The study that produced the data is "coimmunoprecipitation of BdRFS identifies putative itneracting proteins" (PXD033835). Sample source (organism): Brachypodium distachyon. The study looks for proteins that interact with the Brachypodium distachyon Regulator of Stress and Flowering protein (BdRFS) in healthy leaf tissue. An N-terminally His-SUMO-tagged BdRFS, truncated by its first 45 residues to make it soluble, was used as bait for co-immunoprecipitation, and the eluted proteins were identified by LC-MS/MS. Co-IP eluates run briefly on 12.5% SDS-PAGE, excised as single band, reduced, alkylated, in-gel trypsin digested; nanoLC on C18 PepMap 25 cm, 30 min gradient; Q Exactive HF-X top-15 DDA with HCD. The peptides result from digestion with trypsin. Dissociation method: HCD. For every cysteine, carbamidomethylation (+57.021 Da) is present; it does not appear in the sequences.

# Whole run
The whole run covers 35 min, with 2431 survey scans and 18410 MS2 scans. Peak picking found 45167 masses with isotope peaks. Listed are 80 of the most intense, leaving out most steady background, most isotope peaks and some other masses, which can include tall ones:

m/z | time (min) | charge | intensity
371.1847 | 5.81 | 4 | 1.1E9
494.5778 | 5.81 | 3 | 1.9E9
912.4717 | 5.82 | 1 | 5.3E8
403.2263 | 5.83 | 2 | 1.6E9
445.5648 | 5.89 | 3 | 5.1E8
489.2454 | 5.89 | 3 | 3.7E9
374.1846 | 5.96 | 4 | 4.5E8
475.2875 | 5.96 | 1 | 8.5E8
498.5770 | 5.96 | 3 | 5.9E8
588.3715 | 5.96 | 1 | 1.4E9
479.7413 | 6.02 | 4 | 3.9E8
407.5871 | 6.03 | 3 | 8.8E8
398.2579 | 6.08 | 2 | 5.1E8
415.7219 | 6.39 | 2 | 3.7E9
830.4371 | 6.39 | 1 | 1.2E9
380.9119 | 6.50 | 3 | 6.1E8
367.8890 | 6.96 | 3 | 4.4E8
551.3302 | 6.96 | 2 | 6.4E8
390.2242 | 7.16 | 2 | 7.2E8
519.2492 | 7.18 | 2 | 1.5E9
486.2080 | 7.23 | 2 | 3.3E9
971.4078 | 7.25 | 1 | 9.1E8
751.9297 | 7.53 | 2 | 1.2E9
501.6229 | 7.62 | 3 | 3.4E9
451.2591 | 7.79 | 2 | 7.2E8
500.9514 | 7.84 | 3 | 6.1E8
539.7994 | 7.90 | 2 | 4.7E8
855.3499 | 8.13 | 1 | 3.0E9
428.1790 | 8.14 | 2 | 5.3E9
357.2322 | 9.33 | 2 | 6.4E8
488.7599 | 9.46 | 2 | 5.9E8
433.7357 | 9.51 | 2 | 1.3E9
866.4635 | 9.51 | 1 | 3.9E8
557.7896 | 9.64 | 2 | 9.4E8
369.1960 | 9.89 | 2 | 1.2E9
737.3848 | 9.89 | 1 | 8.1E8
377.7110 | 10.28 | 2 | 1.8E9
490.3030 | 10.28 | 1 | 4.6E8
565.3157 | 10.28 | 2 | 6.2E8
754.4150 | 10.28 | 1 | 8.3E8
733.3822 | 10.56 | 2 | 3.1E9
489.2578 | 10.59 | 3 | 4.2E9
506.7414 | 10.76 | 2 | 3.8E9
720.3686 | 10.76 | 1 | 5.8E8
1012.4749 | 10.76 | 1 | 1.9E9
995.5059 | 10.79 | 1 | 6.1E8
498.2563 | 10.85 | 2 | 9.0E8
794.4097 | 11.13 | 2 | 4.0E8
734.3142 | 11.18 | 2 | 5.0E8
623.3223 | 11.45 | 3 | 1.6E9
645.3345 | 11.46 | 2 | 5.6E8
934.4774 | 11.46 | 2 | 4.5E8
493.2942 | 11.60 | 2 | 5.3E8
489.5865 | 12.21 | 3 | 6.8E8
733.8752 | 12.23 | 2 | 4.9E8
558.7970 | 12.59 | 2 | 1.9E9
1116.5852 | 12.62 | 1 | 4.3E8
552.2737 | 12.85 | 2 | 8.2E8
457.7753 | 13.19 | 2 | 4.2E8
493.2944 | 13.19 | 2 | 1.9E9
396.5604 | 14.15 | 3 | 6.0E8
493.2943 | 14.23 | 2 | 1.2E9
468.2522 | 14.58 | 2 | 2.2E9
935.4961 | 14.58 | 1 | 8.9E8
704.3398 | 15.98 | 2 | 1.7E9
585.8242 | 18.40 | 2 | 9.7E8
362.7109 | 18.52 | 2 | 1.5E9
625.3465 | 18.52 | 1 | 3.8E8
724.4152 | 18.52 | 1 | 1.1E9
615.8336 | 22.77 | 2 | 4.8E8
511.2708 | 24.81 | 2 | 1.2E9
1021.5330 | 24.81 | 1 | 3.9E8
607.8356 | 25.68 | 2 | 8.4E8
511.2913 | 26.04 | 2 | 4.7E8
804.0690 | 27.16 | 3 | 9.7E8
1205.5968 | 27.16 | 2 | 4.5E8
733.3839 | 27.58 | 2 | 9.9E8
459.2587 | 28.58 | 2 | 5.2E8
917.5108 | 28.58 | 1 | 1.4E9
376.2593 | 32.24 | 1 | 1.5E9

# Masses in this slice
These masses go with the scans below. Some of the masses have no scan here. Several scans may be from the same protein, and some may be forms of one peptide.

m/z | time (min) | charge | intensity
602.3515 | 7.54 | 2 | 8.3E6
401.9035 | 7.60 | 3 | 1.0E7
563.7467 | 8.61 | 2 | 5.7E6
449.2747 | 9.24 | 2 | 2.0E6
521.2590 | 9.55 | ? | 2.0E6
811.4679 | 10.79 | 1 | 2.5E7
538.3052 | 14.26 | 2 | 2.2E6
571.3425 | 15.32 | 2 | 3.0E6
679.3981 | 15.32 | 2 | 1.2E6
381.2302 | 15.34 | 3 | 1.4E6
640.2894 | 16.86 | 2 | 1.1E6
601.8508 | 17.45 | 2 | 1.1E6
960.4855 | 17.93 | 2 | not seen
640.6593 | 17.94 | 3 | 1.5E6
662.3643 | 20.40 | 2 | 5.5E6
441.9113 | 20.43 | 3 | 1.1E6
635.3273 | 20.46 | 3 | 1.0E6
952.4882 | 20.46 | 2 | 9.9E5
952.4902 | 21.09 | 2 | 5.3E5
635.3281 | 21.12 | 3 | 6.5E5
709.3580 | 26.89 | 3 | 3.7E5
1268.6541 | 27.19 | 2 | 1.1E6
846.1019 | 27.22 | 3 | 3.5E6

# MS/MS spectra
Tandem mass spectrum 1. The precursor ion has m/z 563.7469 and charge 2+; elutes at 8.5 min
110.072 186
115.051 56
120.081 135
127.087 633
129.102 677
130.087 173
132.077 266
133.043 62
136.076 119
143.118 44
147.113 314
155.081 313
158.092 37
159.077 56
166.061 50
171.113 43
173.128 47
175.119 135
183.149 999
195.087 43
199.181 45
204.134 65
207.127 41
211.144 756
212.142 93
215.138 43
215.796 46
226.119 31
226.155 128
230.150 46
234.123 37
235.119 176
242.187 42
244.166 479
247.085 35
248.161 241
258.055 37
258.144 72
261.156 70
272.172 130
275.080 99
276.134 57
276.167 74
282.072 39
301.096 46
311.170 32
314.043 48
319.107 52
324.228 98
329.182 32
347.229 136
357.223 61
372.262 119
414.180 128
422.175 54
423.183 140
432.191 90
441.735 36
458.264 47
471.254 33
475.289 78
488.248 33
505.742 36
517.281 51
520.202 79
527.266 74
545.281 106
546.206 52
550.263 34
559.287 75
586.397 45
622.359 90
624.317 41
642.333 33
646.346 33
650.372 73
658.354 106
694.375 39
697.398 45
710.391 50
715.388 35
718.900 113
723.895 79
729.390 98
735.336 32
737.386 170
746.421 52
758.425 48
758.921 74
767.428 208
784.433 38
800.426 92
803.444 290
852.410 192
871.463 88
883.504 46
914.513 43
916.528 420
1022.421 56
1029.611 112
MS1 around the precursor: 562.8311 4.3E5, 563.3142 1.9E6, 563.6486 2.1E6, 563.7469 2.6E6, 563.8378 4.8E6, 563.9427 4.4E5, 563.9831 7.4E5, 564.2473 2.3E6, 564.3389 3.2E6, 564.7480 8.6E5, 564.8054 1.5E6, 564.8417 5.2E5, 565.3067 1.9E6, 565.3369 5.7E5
Suggested sequence: NCDDFQVTK
Reliability: firm, 99%
Peaks accounted for: y1 (147.113) | y2 (248.161) | y3 (347.229) | y4 (475.289) | y5 (622.359) | y6 (737.386) | y7 (852.410) | b2 (275.080) | y1-H2O (129.102) | y1-NH3 (130.087) | y2-H2O (230.150) | y4-NH3 (458.264) | b2-NH3 (258.055) | a2 (247.085) | imm(F) (120.081) | imm(C(cam)) (133.043)

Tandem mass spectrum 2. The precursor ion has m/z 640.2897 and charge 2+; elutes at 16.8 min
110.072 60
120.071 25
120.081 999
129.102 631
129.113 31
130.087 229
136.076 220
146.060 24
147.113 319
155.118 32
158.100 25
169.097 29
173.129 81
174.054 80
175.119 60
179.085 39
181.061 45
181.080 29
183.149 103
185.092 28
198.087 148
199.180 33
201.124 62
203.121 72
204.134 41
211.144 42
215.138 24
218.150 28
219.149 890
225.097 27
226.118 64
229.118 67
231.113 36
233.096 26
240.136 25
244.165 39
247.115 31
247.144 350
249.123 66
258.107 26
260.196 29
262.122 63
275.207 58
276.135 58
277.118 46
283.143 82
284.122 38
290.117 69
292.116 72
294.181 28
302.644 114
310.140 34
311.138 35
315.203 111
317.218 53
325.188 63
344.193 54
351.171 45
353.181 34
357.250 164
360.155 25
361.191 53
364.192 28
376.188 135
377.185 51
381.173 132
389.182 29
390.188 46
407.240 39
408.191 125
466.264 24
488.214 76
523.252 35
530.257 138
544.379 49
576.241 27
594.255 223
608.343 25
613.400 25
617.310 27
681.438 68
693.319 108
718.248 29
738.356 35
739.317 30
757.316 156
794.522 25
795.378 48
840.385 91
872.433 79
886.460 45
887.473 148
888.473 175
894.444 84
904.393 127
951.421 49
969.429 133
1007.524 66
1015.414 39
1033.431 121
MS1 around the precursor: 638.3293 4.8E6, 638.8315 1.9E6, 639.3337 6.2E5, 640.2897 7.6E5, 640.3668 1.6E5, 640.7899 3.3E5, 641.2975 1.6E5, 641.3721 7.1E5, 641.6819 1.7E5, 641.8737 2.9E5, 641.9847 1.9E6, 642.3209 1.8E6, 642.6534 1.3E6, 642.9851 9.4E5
Suggested sequence: FVEFYGEGM(+15.99)GK
Reliability: firm, 99%
Peaks accounted for: y1 (147.113) | y2 (204.134) | y3 (351.171) | y4 (408.191) | y6 (594.255) | y7 (757.316) | y8 (904.393) | y9 (1033.431) | b2 (247.144) | b3 (376.188) | b4 (523.252) | y1-H2O (129.102) | y1-NH3 (130.087) | y4-CH4SO (344.193) | y6-CH4SO (530.257) | y6-H2O (576.241) | y7-CH4SO (693.319) | y8-CH4SO (840.385) | y9-CH4SO (969.429) | y9-H2O (1015.414) | a2 (219.149) | VE-CO internal (201.124) | VE internal (229.118) | EF-CO internal (249.123) | EF internal (277.118) | FY-CO internal (283.143) | FY internal (311.138) | imm(F) (120.081) | imm(Y) (136.076)

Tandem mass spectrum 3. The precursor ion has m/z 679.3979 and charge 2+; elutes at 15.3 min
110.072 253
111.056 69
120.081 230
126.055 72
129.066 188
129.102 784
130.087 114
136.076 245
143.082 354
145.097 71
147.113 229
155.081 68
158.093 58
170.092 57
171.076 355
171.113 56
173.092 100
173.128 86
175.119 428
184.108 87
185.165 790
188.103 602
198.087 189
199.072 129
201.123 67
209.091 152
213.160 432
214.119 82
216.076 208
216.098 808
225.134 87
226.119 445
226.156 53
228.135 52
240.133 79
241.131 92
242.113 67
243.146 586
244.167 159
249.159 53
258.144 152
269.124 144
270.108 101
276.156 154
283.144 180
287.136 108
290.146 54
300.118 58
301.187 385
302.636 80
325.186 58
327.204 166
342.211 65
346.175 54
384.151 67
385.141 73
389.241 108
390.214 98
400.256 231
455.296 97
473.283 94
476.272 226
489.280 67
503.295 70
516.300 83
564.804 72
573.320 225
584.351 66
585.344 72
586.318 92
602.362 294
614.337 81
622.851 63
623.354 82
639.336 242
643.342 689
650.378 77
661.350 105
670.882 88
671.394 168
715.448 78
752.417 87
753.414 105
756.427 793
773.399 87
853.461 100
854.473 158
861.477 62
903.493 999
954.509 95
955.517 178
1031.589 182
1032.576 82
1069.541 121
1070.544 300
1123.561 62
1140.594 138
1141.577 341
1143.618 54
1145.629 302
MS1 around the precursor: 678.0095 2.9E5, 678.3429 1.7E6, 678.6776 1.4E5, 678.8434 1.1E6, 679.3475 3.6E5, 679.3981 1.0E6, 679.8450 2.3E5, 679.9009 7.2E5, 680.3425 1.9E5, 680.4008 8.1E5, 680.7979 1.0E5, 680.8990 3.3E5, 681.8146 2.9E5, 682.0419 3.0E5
Suggested sequence: IVNKFLGGEVGPK
Reliability: firm, 99%
Peaks accounted for: y1 (147.113) | y2 (244.167) | y3 (301.187) | y4 (400.256) | y6 (586.318) | y7 (643.342) | y8 (756.427) | y9 (903.493) | y10 (1031.589) | y10 2+ (516.300) | y11 (1145.629) | y11 2+ (573.320) | y12 2+ (622.851) | b2 (213.160) | b3 (327.204) | b4 (455.296) | b5 (602.362) | b6 (715.448) | y1-H2O (129.102) | y1-NH3 (130.087) | y2-H2O (226.156) | y11-NH3 2+ (564.804) | y12-NH3 2+ (614.337) | b5-H2O (584.351) | b5-NH3 (585.344) | a2 (185.165) | precursor-NH3 2+ (670.882) | LGG internal (228.135) | VNK internal (342.211) | NKF internal (390.214) | VNKF internal (489.280) | NKFL internal (503.295) | imm(F) (120.081) | y12 2+ isotope (623.354)
Probably co-isolated: NTADTTIYSIEK, 2+, precursor 678.34. Ions: b2 (216.098) | y2 (276.156) | b3 (287.136) | y3 (389.241) | y4 (476.272) | y5 (639.336) | y6 (752.417) | y7 (853.461) | y8 (954.509) | y9 (1069.541)

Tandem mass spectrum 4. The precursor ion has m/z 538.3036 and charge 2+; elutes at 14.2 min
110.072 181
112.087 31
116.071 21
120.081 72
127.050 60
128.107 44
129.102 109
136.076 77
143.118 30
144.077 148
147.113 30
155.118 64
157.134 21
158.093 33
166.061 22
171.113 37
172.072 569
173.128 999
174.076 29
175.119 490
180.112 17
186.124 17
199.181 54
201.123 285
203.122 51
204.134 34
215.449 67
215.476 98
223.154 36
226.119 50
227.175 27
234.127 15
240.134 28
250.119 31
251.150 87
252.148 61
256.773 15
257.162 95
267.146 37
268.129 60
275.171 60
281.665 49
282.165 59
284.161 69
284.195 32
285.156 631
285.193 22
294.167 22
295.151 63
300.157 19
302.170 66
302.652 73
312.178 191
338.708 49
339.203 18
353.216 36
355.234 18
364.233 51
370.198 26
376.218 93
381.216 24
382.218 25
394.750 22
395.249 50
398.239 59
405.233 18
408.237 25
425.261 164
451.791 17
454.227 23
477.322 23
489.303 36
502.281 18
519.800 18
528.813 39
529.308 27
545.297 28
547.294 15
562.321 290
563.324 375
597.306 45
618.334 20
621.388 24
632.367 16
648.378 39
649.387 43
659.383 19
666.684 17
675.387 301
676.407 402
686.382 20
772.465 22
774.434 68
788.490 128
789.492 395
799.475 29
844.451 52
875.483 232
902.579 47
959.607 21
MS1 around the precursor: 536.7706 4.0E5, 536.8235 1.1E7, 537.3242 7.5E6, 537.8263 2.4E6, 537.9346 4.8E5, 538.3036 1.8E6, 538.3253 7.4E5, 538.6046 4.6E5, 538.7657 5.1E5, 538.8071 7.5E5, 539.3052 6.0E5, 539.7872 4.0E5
Suggested sequence: TVTVGELTAGK
Reliability: firm, 99%
Peaks accounted for: y1 (147.113) | y2 (204.134) | y3 (275.171) | y4 (376.218) | y5 (489.303) | y8 (774.434) | y9 (875.483) | b2 (201.123) | b3 (302.170) | y1-H2O (129.102) | y2-H2O (186.124) | y3-H2O (257.162) | b3-H2O (284.161) | a2 (173.128) | GEL internal (300.157)

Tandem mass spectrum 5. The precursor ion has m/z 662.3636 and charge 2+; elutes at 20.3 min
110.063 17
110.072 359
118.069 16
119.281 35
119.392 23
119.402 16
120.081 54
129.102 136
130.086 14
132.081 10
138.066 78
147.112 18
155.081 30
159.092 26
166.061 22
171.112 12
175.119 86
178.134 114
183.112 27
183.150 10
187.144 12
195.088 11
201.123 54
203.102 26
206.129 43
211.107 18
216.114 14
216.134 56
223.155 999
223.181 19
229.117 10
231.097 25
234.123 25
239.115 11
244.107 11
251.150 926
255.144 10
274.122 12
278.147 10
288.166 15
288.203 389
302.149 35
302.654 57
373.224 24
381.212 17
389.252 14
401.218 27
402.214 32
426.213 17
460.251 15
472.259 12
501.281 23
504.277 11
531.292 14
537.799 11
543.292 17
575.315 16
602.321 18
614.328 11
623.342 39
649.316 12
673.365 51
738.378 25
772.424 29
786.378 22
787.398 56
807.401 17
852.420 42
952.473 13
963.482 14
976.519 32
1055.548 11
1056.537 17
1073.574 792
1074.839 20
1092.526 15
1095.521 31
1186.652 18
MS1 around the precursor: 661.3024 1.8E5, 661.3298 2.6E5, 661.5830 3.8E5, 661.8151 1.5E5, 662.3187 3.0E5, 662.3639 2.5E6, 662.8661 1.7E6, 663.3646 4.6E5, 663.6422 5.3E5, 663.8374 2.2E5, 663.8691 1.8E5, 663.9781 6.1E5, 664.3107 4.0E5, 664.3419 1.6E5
Suggested sequence: HLPGFVAAAGDLR
Reliability: firm, 99%
Peaks accounted for: y1 (175.119) | y2 (288.203) | y4 (460.251) | y5 (531.292) | y6 (602.321) | y7 (673.365) | y8 (772.424) | y10 (976.519) | y11 (1073.574) | y12 (1186.652) | b2 (251.150) | b12 2+ (575.315) | y11-H2O (1055.548) | y11-NH3 (1056.537) | a2 (223.155) | PG internal (155.081) | VA internal (171.112) | DL-CO internal (201.123) | DL internal (229.117) | PGF internal (302.149) | PGFV internal (401.218) | PGFVAA internal (543.292) | imm(H) (110.072) | imm(F) (120.081)

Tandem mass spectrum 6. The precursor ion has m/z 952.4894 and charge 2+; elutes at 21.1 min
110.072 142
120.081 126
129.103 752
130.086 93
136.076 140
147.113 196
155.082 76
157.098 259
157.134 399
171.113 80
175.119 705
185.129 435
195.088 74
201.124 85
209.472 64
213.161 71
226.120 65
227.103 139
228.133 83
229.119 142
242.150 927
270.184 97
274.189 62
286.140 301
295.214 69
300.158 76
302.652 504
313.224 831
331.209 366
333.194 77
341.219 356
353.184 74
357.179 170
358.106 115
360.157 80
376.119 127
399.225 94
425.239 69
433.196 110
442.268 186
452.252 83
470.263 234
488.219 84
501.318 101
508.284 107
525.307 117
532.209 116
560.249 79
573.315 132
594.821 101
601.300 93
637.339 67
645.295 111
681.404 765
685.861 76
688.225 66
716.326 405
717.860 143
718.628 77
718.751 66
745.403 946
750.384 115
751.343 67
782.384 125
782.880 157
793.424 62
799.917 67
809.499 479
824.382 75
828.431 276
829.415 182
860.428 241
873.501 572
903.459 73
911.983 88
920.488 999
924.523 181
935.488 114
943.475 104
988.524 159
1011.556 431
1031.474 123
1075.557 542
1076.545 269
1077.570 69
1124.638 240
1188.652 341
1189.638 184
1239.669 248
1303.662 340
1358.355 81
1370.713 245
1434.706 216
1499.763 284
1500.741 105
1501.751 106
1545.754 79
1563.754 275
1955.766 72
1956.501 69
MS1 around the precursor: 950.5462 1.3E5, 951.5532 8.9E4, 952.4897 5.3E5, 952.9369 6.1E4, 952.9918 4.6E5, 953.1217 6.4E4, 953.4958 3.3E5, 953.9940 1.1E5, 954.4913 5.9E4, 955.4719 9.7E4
Suggested sequence: ALGVEMDLSDKPM(+15.99)GLGVR
Reliability: firm, 99%
Peaks accounted for: y1 (175.119) | y2 (274.189) | y3 (331.209) | y5 (501.318) | y7 (745.403) | y8 (873.501) | y9 (988.524) | y10 (1075.557) | y11 (1188.652) | y11 2+ (594.821) | y12 (1303.662) | y13 (1434.706) | y13 2+ (717.860) | y14 (1563.754) | y14 2+ (782.384) | y16 2+ (860.428) | b2 (185.129) | b3 (242.150) | b4 (341.219) | b5 (470.263) | b6 (601.300) | b7 (716.326) | b8 (829.415) | b10 (1031.474) | y7-CH4SO (681.404) | y8-CH4SO (809.499) | y9-CH4SO (924.523) | y10-CH4SO (1011.556) | y11-CH4SO (1124.638) | y12-CH4SO (1239.669) | y13-CH4SO (1370.713) | y13-CH4SO 2+ (685.861) | y14-CH4SO (1499.763) | y14-H2O (1545.754) | y14-CH4SO 2+ (750.384) | y16-CH4SO 2+ (828.431) | b5-H2O (452.252) | a2 (157.134) | a4 (313.224) | a5 (442.268) | precursor-CH4SO 2+ (920.488) | precursor-H2O 2+ (943.475) | GV-CO internal (129.103) | GV internal (157.098) | LG internal (171.113) | LS internal (201.124) | GLG internal (228.133) | VE internal (229.119) | LGV internal (270.184) | GVE internal (286.140) | EMD-H2O internal (358.106) | VEM internal (360.157) | EMD internal (376.119) | LGVE internal (399.225) | DKPM(+15.99) internal (488.219) | y14 2+ isotope (782.880)

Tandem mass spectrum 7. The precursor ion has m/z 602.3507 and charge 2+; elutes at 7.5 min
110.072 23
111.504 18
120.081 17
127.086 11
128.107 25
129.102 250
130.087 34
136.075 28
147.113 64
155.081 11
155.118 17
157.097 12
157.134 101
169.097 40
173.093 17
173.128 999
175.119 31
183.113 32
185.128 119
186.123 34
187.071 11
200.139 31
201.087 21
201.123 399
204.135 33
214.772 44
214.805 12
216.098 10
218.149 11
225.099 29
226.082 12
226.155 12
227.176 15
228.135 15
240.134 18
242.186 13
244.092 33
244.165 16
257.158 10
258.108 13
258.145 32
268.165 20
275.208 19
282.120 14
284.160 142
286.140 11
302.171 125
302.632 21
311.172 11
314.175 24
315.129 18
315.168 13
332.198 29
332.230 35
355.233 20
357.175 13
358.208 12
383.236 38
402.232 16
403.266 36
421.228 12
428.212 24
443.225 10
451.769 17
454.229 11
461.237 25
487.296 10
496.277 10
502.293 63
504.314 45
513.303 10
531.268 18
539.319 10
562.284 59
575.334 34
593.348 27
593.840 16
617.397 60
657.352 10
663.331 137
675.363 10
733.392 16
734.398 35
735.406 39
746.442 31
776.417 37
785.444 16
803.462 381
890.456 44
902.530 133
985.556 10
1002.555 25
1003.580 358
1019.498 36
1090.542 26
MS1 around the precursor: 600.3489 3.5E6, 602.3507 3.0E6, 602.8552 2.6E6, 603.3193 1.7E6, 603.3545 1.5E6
Compared with scan 4, this peptide measures about 128.09 Da heavier. The peaks in common include scan 4's b2, b3 and y1. Moved by the same mass: scan 4's y2 to 332.230 (y3 here), y3 to 403.266 (y4 here), y4 to 504.314 (y5 here), y5 to 617.397 (y6 here), y8 to 902.530 (y9 here).
Suggested sequence: TVTVGELTAGKK
Reliability: firm, 99%
Peaks accounted for: y1 (147.113) | y2 (275.208) | y3 (332.230) | y4 (403.266) | y5 (504.314) | y6 (617.397) | y7 (746.442) | y8 (803.462) | y8 2+ (402.232) | y9 (902.530) | y9 2+ (451.769) | y10 (1003.580) | y10 2+ (502.293) | b2 (201.123) | b3 (302.171) | y1-H2O (129.102) | y1-NH3 (130.087) | y8-H2O (785.444) | b2-H2O (183.113) | b3-H2O (284.160) | a2 (173.128) | precursor-H2O 2+ (593.348) | precursor-NH3 2+ (593.840) | TA-H2O internal (155.081) | VG internal (157.097) | TA internal (173.093) | GK internal (186.123) | GE internal (187.071) | TVG-H2O internal (240.134) | TVG internal (258.145) | VGE internal (286.140) | TAGK internal (358.208)

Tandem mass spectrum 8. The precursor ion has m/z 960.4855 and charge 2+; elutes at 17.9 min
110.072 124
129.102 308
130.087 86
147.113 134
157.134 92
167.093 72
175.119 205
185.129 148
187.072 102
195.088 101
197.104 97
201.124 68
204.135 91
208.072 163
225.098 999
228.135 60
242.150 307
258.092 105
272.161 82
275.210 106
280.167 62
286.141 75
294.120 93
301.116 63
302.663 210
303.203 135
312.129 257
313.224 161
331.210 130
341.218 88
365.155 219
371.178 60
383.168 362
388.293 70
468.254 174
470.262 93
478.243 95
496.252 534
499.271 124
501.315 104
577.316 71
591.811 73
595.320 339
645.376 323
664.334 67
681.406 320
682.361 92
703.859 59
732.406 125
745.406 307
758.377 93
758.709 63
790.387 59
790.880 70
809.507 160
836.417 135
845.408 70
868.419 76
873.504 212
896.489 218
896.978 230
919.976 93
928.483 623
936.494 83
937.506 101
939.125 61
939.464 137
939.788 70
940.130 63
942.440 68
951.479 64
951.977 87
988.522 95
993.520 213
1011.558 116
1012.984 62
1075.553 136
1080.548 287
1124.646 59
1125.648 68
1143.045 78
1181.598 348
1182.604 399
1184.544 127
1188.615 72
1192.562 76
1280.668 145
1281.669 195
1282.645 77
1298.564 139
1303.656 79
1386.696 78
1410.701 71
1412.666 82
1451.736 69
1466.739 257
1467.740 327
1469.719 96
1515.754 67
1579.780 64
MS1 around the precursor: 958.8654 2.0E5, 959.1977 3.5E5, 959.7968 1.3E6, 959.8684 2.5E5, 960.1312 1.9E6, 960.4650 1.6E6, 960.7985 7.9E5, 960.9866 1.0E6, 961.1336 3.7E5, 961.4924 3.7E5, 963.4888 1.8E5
Relative to scan 6, the neutral mass is about 15.99 Da heavier. Shared peaks include that scan's y1, y3, y5, y7, y8, y9, y10 and y12. Shifted by that mass, divided by the ion's charge: scan 6's b8 to 845.408, y14 2+ to 790.387, y16 2+ to 868.419.
Suggested sequence: ALGVEM(+15.99)DLSDKPM(+15.99)GLGVR
Reliability: firm, 99%
Peaks accounted for: y1 (175.119) | y3 (331.210) | y5 (501.315) | y7 (745.406) | y8 (873.504) | y9 (988.522) | y10 (1075.553) | y12 (1303.656) | y14 2+ (790.387) | y16 2+ (868.419) | b2 (185.129) | b3 (242.150) | b4 (341.218) | b5 (470.262) | b8 (845.408) | y7-CH4SO (681.406) | y10-CH4SO (1011.558) | y11-CH4SO (1124.646) | y14-CH4SO (1515.754) | y14-CH4SO 2+ (758.377) | y16-CH4SO 2+ (836.417) | b14-CH4SO (1412.666) | a2 (157.134) | a4 (313.224) | precursor-CH4SO 2+ (928.483) | precursor-H2O 2+ (951.479) | precursor-NH3 2+ (951.977) | y11-CH4SO isotope (1125.648)
Probably co-isolated: SHSAIVSGDGSGENIGEVTSGGFSPCLKK, 3+, precursor 959.80. Ions: y1 (147.113) | b2 (225.098) | y2 (275.210) | b3 (312.129) | b4 (383.168) | y3 (388.293) | b5 (496.252) | b6 (595.320) | y5 (645.376) | y6 (732.406) | y8 (936.494) | y9 (993.520) | y10 (1080.548) | y11 (1181.598) | y12 (1280.668) | b14 (1298.564) | y14 (1466.739)

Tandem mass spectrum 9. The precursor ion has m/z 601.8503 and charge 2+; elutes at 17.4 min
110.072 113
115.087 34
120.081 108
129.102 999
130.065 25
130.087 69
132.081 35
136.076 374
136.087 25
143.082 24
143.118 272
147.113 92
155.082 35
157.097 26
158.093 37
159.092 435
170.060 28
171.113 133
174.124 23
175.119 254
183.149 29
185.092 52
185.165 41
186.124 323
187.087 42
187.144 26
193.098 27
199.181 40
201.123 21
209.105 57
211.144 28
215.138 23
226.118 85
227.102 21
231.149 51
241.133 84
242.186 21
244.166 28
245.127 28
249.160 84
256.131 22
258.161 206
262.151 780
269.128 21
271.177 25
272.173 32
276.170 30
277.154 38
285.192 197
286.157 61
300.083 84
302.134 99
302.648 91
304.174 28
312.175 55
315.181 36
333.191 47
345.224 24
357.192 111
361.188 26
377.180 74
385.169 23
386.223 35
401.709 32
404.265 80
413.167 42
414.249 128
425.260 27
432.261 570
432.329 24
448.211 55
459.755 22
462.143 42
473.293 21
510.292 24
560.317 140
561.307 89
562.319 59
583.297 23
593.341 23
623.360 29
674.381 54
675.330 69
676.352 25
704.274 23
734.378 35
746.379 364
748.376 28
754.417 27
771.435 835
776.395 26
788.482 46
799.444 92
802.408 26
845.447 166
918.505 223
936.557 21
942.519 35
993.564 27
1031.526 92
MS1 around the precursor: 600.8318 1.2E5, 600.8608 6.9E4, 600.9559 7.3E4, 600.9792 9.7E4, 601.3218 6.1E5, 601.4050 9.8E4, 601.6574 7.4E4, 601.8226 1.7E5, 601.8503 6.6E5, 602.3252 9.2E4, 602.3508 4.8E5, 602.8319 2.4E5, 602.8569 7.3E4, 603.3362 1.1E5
Suggested sequence: unassigned

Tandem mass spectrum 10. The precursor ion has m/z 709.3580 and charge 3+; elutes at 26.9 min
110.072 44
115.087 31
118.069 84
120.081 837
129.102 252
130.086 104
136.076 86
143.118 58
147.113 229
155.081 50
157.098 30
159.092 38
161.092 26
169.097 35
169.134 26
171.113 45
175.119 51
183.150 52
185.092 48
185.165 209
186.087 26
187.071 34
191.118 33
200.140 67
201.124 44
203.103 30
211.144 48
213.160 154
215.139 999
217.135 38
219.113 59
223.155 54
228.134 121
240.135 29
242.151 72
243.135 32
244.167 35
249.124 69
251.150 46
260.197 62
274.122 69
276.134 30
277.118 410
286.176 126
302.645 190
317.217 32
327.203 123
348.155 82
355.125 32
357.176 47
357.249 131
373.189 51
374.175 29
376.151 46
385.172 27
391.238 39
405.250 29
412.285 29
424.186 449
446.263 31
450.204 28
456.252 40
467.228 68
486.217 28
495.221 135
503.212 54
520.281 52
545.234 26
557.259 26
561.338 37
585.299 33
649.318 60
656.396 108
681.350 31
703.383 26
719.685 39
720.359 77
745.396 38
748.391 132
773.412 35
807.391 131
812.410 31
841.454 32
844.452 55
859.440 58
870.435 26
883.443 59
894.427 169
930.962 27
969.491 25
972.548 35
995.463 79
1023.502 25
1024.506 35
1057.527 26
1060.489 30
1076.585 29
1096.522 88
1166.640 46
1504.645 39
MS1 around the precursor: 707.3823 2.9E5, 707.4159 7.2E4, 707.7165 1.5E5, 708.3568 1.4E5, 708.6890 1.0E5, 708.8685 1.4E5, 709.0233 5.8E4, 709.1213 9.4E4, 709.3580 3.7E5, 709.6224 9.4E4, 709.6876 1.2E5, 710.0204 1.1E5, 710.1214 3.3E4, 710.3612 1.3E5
Suggested sequence: VLNLEEGGAFTTSSAEEMLK
Reliability: good, 90%
Peaks accounted for: y1 (147.113) | y2 (260.197) | y3 (391.238) | y4 (520.281) | y5 (649.318) | y6 (720.359) | y7 (807.391) | y8 (894.427) | y9 (995.463) | y10 (1096.522) | b2 (213.160) | b3 (327.203) | b8 (812.410) | b9 (883.443) | y1-H2O (129.102) | y1-NH3 (130.086) | b6-NH3 (681.350) | a2 (185.165) | GGA internal (186.087) | GAF internal (276.134) | NLE internal (357.176) | EML internal (374.175) | NLEE internal (486.217) | imm(F) (120.081)

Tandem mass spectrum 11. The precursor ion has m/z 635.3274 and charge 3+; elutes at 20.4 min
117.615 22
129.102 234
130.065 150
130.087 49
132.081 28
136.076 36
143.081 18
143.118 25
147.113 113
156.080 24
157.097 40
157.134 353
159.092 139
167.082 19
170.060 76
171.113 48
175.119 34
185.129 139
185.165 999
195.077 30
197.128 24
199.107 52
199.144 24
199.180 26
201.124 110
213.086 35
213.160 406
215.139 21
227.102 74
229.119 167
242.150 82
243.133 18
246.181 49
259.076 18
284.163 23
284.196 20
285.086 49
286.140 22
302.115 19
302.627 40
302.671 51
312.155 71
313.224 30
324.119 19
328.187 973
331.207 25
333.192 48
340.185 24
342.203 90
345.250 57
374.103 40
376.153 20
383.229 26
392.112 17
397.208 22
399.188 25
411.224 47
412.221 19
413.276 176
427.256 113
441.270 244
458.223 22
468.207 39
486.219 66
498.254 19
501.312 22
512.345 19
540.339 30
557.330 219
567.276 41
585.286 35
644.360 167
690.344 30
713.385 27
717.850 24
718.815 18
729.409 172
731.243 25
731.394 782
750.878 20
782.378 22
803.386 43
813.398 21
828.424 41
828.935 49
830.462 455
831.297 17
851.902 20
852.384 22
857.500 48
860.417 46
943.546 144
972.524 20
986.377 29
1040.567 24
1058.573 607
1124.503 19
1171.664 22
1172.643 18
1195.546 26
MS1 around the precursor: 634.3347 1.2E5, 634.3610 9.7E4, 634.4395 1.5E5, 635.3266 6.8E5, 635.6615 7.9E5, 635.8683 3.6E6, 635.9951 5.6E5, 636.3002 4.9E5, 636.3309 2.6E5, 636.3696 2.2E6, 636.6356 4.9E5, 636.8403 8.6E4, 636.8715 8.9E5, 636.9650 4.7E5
Same neutral mass as scan 6, in a different charge state. A modification may sit on another residue here, which would move the fragments between the two sites. Recurring here: scan 6's b2, b3, y1, y3, y5, y13 2+, y14 2+ and y16 2+.
Suggested sequence: ALGVEM(+15.99)DLSDKPMGLGVR
Reliability: good, 90%
Peaks accounted for: y1 (175.119) | y3 (331.207) | y5 (501.312) | y7 (729.409) | y8 (857.500) | y9 (972.524) | y11 (1172.643) | y13 2+ (717.850) | y14 2+ (782.378) | y16 2+ (860.417) | b2 (185.129) | b3 (242.150) | y16-CH4SO 2+ (828.424) | y16-NH3 2+ (851.902) | a2 (157.134)

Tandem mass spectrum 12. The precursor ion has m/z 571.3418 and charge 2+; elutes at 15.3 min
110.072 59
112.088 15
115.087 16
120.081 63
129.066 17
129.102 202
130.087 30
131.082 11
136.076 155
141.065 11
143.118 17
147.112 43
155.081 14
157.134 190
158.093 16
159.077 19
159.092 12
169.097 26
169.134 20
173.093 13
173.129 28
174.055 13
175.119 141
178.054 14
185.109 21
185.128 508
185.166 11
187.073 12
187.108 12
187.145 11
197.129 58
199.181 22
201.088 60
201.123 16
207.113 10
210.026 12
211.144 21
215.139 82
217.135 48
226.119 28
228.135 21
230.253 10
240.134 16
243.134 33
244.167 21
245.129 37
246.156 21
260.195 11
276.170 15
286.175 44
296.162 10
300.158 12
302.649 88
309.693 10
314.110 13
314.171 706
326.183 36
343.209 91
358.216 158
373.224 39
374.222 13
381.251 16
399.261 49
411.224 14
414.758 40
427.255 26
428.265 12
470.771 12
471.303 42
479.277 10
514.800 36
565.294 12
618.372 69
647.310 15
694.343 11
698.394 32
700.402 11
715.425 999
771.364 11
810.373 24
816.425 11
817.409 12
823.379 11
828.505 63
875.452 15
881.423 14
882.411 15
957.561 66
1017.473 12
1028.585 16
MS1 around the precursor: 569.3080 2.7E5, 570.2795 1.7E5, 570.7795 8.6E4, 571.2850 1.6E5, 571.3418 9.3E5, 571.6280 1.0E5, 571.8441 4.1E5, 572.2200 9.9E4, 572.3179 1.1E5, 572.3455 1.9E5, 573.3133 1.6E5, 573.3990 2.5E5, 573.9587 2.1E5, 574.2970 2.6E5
Suggested sequence: LAEIPFKPAR
Reliability: firm, 99%
Peaks accounted for: y1 (175.119) | y2 (246.156) | y3 (343.209) | y4 (471.303) | y5 (618.372) | y5 2+ (309.693) | y6 (715.425) | y6 2+ (358.216) | y7 (828.505) | y7 2+ (414.758) | y8 2+ (479.277) | y9 (1028.585) | y9 2+ (514.800) | b2 (185.128) | b3 (314.171) | b4 (427.255) | y1-NH3 (158.093) | y3-NH3 (326.183) | y6-NH3 (698.394) | y8-NH3 2+ (470.771) | b3-H2O (296.162) | a2 (157.134) | a3 (286.175) | a4 (399.261) | PA internal (169.097) | AE-CO internal (173.093) | AE internal (201.088) | IP internal (211.144) | EI-CO internal (215.139) | PF-CO internal (217.135) | EI internal (243.134) | PF internal (245.129) | FK internal (276.170) | PFK internal (373.224) | AEIP internal (411.224) | imm(R-NH3) (112.088) | imm(F) (120.081)

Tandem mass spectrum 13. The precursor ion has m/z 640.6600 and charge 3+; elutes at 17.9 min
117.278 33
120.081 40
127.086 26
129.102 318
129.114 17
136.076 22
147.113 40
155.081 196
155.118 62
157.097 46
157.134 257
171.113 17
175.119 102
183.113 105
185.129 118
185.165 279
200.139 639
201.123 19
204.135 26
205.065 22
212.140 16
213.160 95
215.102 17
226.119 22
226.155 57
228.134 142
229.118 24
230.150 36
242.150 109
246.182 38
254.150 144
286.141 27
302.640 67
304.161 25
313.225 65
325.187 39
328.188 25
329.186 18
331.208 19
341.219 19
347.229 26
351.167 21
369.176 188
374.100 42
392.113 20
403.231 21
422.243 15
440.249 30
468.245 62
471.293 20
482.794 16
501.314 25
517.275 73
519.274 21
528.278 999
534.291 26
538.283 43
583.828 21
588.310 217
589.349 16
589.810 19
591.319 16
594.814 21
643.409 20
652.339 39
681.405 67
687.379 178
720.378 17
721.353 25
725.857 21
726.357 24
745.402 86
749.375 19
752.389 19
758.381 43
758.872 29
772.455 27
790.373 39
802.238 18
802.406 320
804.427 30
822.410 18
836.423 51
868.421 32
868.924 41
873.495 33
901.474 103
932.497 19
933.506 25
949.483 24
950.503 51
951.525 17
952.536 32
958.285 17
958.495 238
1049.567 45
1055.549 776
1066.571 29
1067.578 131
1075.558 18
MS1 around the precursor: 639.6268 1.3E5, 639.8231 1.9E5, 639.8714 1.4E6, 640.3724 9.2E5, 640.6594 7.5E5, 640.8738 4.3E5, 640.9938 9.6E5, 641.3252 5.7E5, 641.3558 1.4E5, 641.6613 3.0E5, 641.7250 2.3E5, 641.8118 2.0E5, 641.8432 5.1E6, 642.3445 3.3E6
Same neutral mass as scan 8, at another charge and at about the same time. The peaks in common include scan 8's y1, y3, y5, y7, y8, y10, y14 2+ and y16 2+.
Suggested sequence: ALGVEM(+15.99)DLSDKPM(+15.99)GLGVR
Reliability: good, 90%
Peaks accounted for: y1 (175.119) | y3 (331.208) | y5 (501.314) | y7 (745.402) | y8 (873.495) | y10 (1075.558) | y10 2+ (538.283) | y12 2+ (652.339) | y13 2+ (725.857) | y14 2+ (790.373) | y16 2+ (868.421) | b2 (185.129) | b3 (242.150) | b4 (341.219) | y7-CH4SO (681.405) | y14-CH4SO 2+ (758.381) | y16-CH4SO 2+ (836.423) | a2 (157.134) | a4 (313.225) | imm(R) (129.114) | y13 2+ isotope (726.357) | y16 2+ isotope (868.924)

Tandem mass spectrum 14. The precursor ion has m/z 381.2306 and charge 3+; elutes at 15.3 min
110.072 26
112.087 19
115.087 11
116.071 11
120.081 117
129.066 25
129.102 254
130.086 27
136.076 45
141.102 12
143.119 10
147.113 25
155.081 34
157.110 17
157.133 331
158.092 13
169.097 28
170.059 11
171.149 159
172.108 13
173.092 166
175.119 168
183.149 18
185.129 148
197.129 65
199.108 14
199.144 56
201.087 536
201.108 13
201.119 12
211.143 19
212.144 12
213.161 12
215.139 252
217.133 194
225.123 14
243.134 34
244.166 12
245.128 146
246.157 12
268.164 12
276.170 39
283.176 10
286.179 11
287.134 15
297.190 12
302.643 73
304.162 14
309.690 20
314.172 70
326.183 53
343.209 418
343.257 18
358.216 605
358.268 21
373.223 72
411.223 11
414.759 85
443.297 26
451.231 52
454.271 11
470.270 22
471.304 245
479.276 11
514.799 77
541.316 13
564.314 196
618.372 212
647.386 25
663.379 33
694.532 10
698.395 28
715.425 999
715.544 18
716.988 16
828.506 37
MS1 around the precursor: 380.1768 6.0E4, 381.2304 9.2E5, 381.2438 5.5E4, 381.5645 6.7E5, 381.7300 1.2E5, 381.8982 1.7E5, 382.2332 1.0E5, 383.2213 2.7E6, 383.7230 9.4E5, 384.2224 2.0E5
The same neutral mass as scan 12, at another charge and at about the same time. The peaks in common include that scan's y5, y5 2+, y6, y6 2+, y7, y7 2+, y8 2+ and y9 2+.
Suggested sequence: LAEIPFKPAR
Reliability: firm, 99%
Peaks accounted for: y1 (175.119) | y2 (246.157) | y3 (343.209) | y3 2+ (172.108) | y4 (471.304) | y5 (618.372) | y5 2+ (309.690) | y6 (715.425) | y6 2+ (358.216) | y7 (828.506) | y7 2+ (414.759) | y8 2+ (479.276) | y9 2+ (514.799) | b2 (185.129) | b3 (314.172) | y1-H2O (157.110) | y1-NH3 (158.092) | y3-NH3 (326.183) | y6-NH3 (698.395) | y8-H2O 2+ (470.270) | a2 (157.133) | a3 (286.179) | PA-CO internal (141.102) | PA internal (169.097) | AE-CO internal (173.092) | IP-CO internal (183.149) | AE internal (201.087) | IP internal (211.143) | EI-CO internal (215.139) | PF-CO internal (217.133) | EI-H2O internal (225.123) | EI internal (243.134) | PF internal (245.128) | FK internal (276.170) | KPA internal (297.190) | PFK internal (373.223) | AEIP internal (411.223) | PFKPA internal (541.316) | imm(R-NH3) (112.087) | imm(F) (120.081)

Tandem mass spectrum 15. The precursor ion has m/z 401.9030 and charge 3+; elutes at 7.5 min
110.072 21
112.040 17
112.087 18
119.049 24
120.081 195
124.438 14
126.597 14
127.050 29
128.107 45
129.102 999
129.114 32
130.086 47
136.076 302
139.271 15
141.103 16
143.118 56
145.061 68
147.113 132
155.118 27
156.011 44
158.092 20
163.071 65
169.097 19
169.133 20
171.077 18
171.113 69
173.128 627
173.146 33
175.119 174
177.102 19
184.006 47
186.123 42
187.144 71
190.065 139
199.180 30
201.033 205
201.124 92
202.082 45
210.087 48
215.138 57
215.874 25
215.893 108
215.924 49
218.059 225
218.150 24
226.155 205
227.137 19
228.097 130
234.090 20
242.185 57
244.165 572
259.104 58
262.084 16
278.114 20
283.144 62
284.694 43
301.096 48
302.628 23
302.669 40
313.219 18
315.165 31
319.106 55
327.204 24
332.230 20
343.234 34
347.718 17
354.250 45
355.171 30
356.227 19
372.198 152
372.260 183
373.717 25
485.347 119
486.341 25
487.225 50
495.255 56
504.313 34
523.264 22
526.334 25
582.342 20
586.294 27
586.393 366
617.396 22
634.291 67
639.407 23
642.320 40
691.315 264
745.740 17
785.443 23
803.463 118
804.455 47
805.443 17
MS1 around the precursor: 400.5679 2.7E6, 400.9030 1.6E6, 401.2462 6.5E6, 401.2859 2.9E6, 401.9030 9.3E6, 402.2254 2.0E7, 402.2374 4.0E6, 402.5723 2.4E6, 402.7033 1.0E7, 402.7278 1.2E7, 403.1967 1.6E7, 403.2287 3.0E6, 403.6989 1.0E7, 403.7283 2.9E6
The same neutral mass as scan 7, at another charge and at about the same time. Shared peaks include that scan's b2, y1, y3, y5, y6 and y8.
Suggested sequence: TVTVGELTAGKK
Reliability: good, 90%
Peaks accounted for: y1 (147.113) | y3 (332.230) | y5 (504.313) | y6 (617.396) | y8 (803.463) | b2 (201.124) | y1-H2O (129.102) | y1-NH3 (130.086) | y8-H2O (785.443) | a2 (173.128)

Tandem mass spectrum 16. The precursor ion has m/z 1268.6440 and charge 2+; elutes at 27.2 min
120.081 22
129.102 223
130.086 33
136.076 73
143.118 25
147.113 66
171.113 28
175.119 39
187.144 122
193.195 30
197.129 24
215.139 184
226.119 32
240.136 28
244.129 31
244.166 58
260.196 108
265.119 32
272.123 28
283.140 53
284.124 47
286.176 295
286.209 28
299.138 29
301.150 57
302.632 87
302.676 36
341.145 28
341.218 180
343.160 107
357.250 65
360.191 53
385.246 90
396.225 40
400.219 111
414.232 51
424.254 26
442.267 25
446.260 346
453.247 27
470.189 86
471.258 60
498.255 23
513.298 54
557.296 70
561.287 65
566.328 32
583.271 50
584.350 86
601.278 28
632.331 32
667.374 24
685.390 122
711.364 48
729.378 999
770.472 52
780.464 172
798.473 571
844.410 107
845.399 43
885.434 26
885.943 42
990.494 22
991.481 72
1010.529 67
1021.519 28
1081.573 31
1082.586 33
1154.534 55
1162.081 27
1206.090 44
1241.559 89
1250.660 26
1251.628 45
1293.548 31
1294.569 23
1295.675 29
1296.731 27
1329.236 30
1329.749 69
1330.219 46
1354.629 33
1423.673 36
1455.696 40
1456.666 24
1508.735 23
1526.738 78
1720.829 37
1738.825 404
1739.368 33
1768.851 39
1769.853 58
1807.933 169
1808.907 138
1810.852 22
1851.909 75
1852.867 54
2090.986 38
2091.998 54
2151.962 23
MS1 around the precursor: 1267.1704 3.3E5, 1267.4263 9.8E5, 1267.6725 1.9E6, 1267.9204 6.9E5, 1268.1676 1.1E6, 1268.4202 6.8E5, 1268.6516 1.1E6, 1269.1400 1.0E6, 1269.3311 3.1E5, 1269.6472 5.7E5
Suggested sequence: TIAVGDKLPDATLSYFDPADGELK
Reliability: firm, 99%
Peaks accounted for: y1 (147.113) | y2 (260.196) | y4 (446.260) | y5 (561.287) | y6 (632.331) | y7 (729.378) | y8 (844.410) | y9 (991.481) | y10 (1154.534) | y11 (1241.559) | y12 (1354.629) | y13 (1455.696) | y14 (1526.738) | y16 (1738.825) | y17 (1851.909) | y18 2+ (990.494) | b2 (215.139) | b3 (286.176) | b4 (385.246) | b5 (442.267) | b6 (557.296) | b7 (685.390) | b8 (798.473) | b11 (1081.573) | b17 (1807.933) | y1-H2O (129.102) | y1-NH3 (130.086) | y7-H2O (711.364) | y14-H2O (1508.735) | y16-H2O (1720.829) | b2-H2O (197.129) | b5-H2O (424.254) | b7-H2O (667.374) | b8-H2O (780.464) | a2 (187.144) | a4 (357.250) | AV-CO internal (143.118) | AV internal (171.113) | DK internal (244.129) | VGD internal (272.123) | PDA internal (284.124) | GDK internal (301.150) | PADG internal (341.145) | IAVG internal (341.218) | AVGD internal (343.160) | VGDK internal (400.219) | GDKL internal (414.232) | PADGE internal (470.189) | PDATL internal (498.255) | PADGEL internal (583.271) | imm(F) (120.081) | imm(Y) (136.076)

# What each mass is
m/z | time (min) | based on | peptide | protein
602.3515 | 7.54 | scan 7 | TVTVGELTAGKK | Glutaredoxin-dependent peroxiredoxin (I1HY81)
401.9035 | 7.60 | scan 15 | TVTVGELTAGKK | Glutaredoxin-dependent peroxiredoxin (I1HY81)
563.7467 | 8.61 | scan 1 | NCDDFQVTK | Aconitate hydratase (A0A0Q3F6L1)
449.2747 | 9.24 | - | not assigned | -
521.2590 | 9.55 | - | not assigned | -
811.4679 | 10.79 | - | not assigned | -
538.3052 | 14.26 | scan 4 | TVTVGELTAGK | Glutaredoxin-dependent peroxiredoxin (I1HY81)
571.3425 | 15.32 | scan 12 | LAEIPFKPAR | Aconitate hydratase (A0A0Q3F6L1)
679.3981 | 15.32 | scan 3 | IVNKFLGGEVGPK | Aconitate hydratase (A0A0Q3F6L1)
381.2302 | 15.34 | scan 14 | LAEIPFKPAR | Aconitate hydratase (A0A0Q3F6L1)
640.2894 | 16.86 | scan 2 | FVEFYGEGM(+15.99)GK | Aconitate hydratase (A0A0Q3F6L1)
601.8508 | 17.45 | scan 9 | not assigned | -
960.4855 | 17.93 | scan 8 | ALGVEM(+15.99)DLSDKPM(+15.99)GLGVR | Glutaredoxin-dependent peroxiredoxin (I1HY81)
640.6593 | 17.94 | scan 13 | ALGVEM(+15.99)DLSDKPM(+15.99)GLGVR | Glutaredoxin-dependent peroxiredoxin (I1HY81)
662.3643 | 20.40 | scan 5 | HLPGFVAAAGDLR | Glutaredoxin-dependent peroxiredoxin (I1HY81)
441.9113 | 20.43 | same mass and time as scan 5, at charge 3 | HLPGFVAAAGDLR | Glutaredoxin-dependent peroxiredoxin (I1HY81)
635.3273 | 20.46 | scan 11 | ALGVEM(+15.99)DLSDKPMGLGVR | Glutaredoxin-dependent peroxiredoxin (I1HY81)
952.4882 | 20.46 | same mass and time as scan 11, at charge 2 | ALGVEM(+15.99)DLSDKPMGLGVR | Glutaredoxin-dependent peroxiredoxin (I1HY81)
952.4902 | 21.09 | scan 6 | ALGVEMDLSDKPM(+15.99)GLGVR | Glutaredoxin-dependent peroxiredoxin (I1HY81)
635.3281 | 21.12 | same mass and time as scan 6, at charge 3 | ALGVEMDLSDKPM(+15.99)GLGVR | Glutaredoxin-dependent peroxiredoxin (I1HY81)
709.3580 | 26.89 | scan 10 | VLNLEEGGAFTTSSAEEMLK | Glutaredoxin-dependent peroxiredoxin (I1HY81)
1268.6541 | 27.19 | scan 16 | TIAVGDKLPDATLSYFDPADGELK | Glutaredoxin-dependent peroxiredoxin (I1HY81)
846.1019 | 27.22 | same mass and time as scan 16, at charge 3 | TIAVGDKLPDATLSYFDPADGELK | Glutaredoxin-dependent peroxiredoxin (I1HY81)

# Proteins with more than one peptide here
- Scans 1, 2, 3, 12 and 14: 4 peptides of Aconitate hydratase (LOC100838918, A0A0Q3F6L1). These scans cover residues 140-148, 164-173, 368-378 and 820-832 of its 987 residues.
- Scans 4, 5, 6, 7, 8, 10, 11, 13, 15 and 16: 6 peptides of Glutaredoxin-dependent peroxiredoxin (LOC100844889, I1HY81). These scans cover residues 64-99, 117-129, 175-192 and 207-226 of its 228 residues.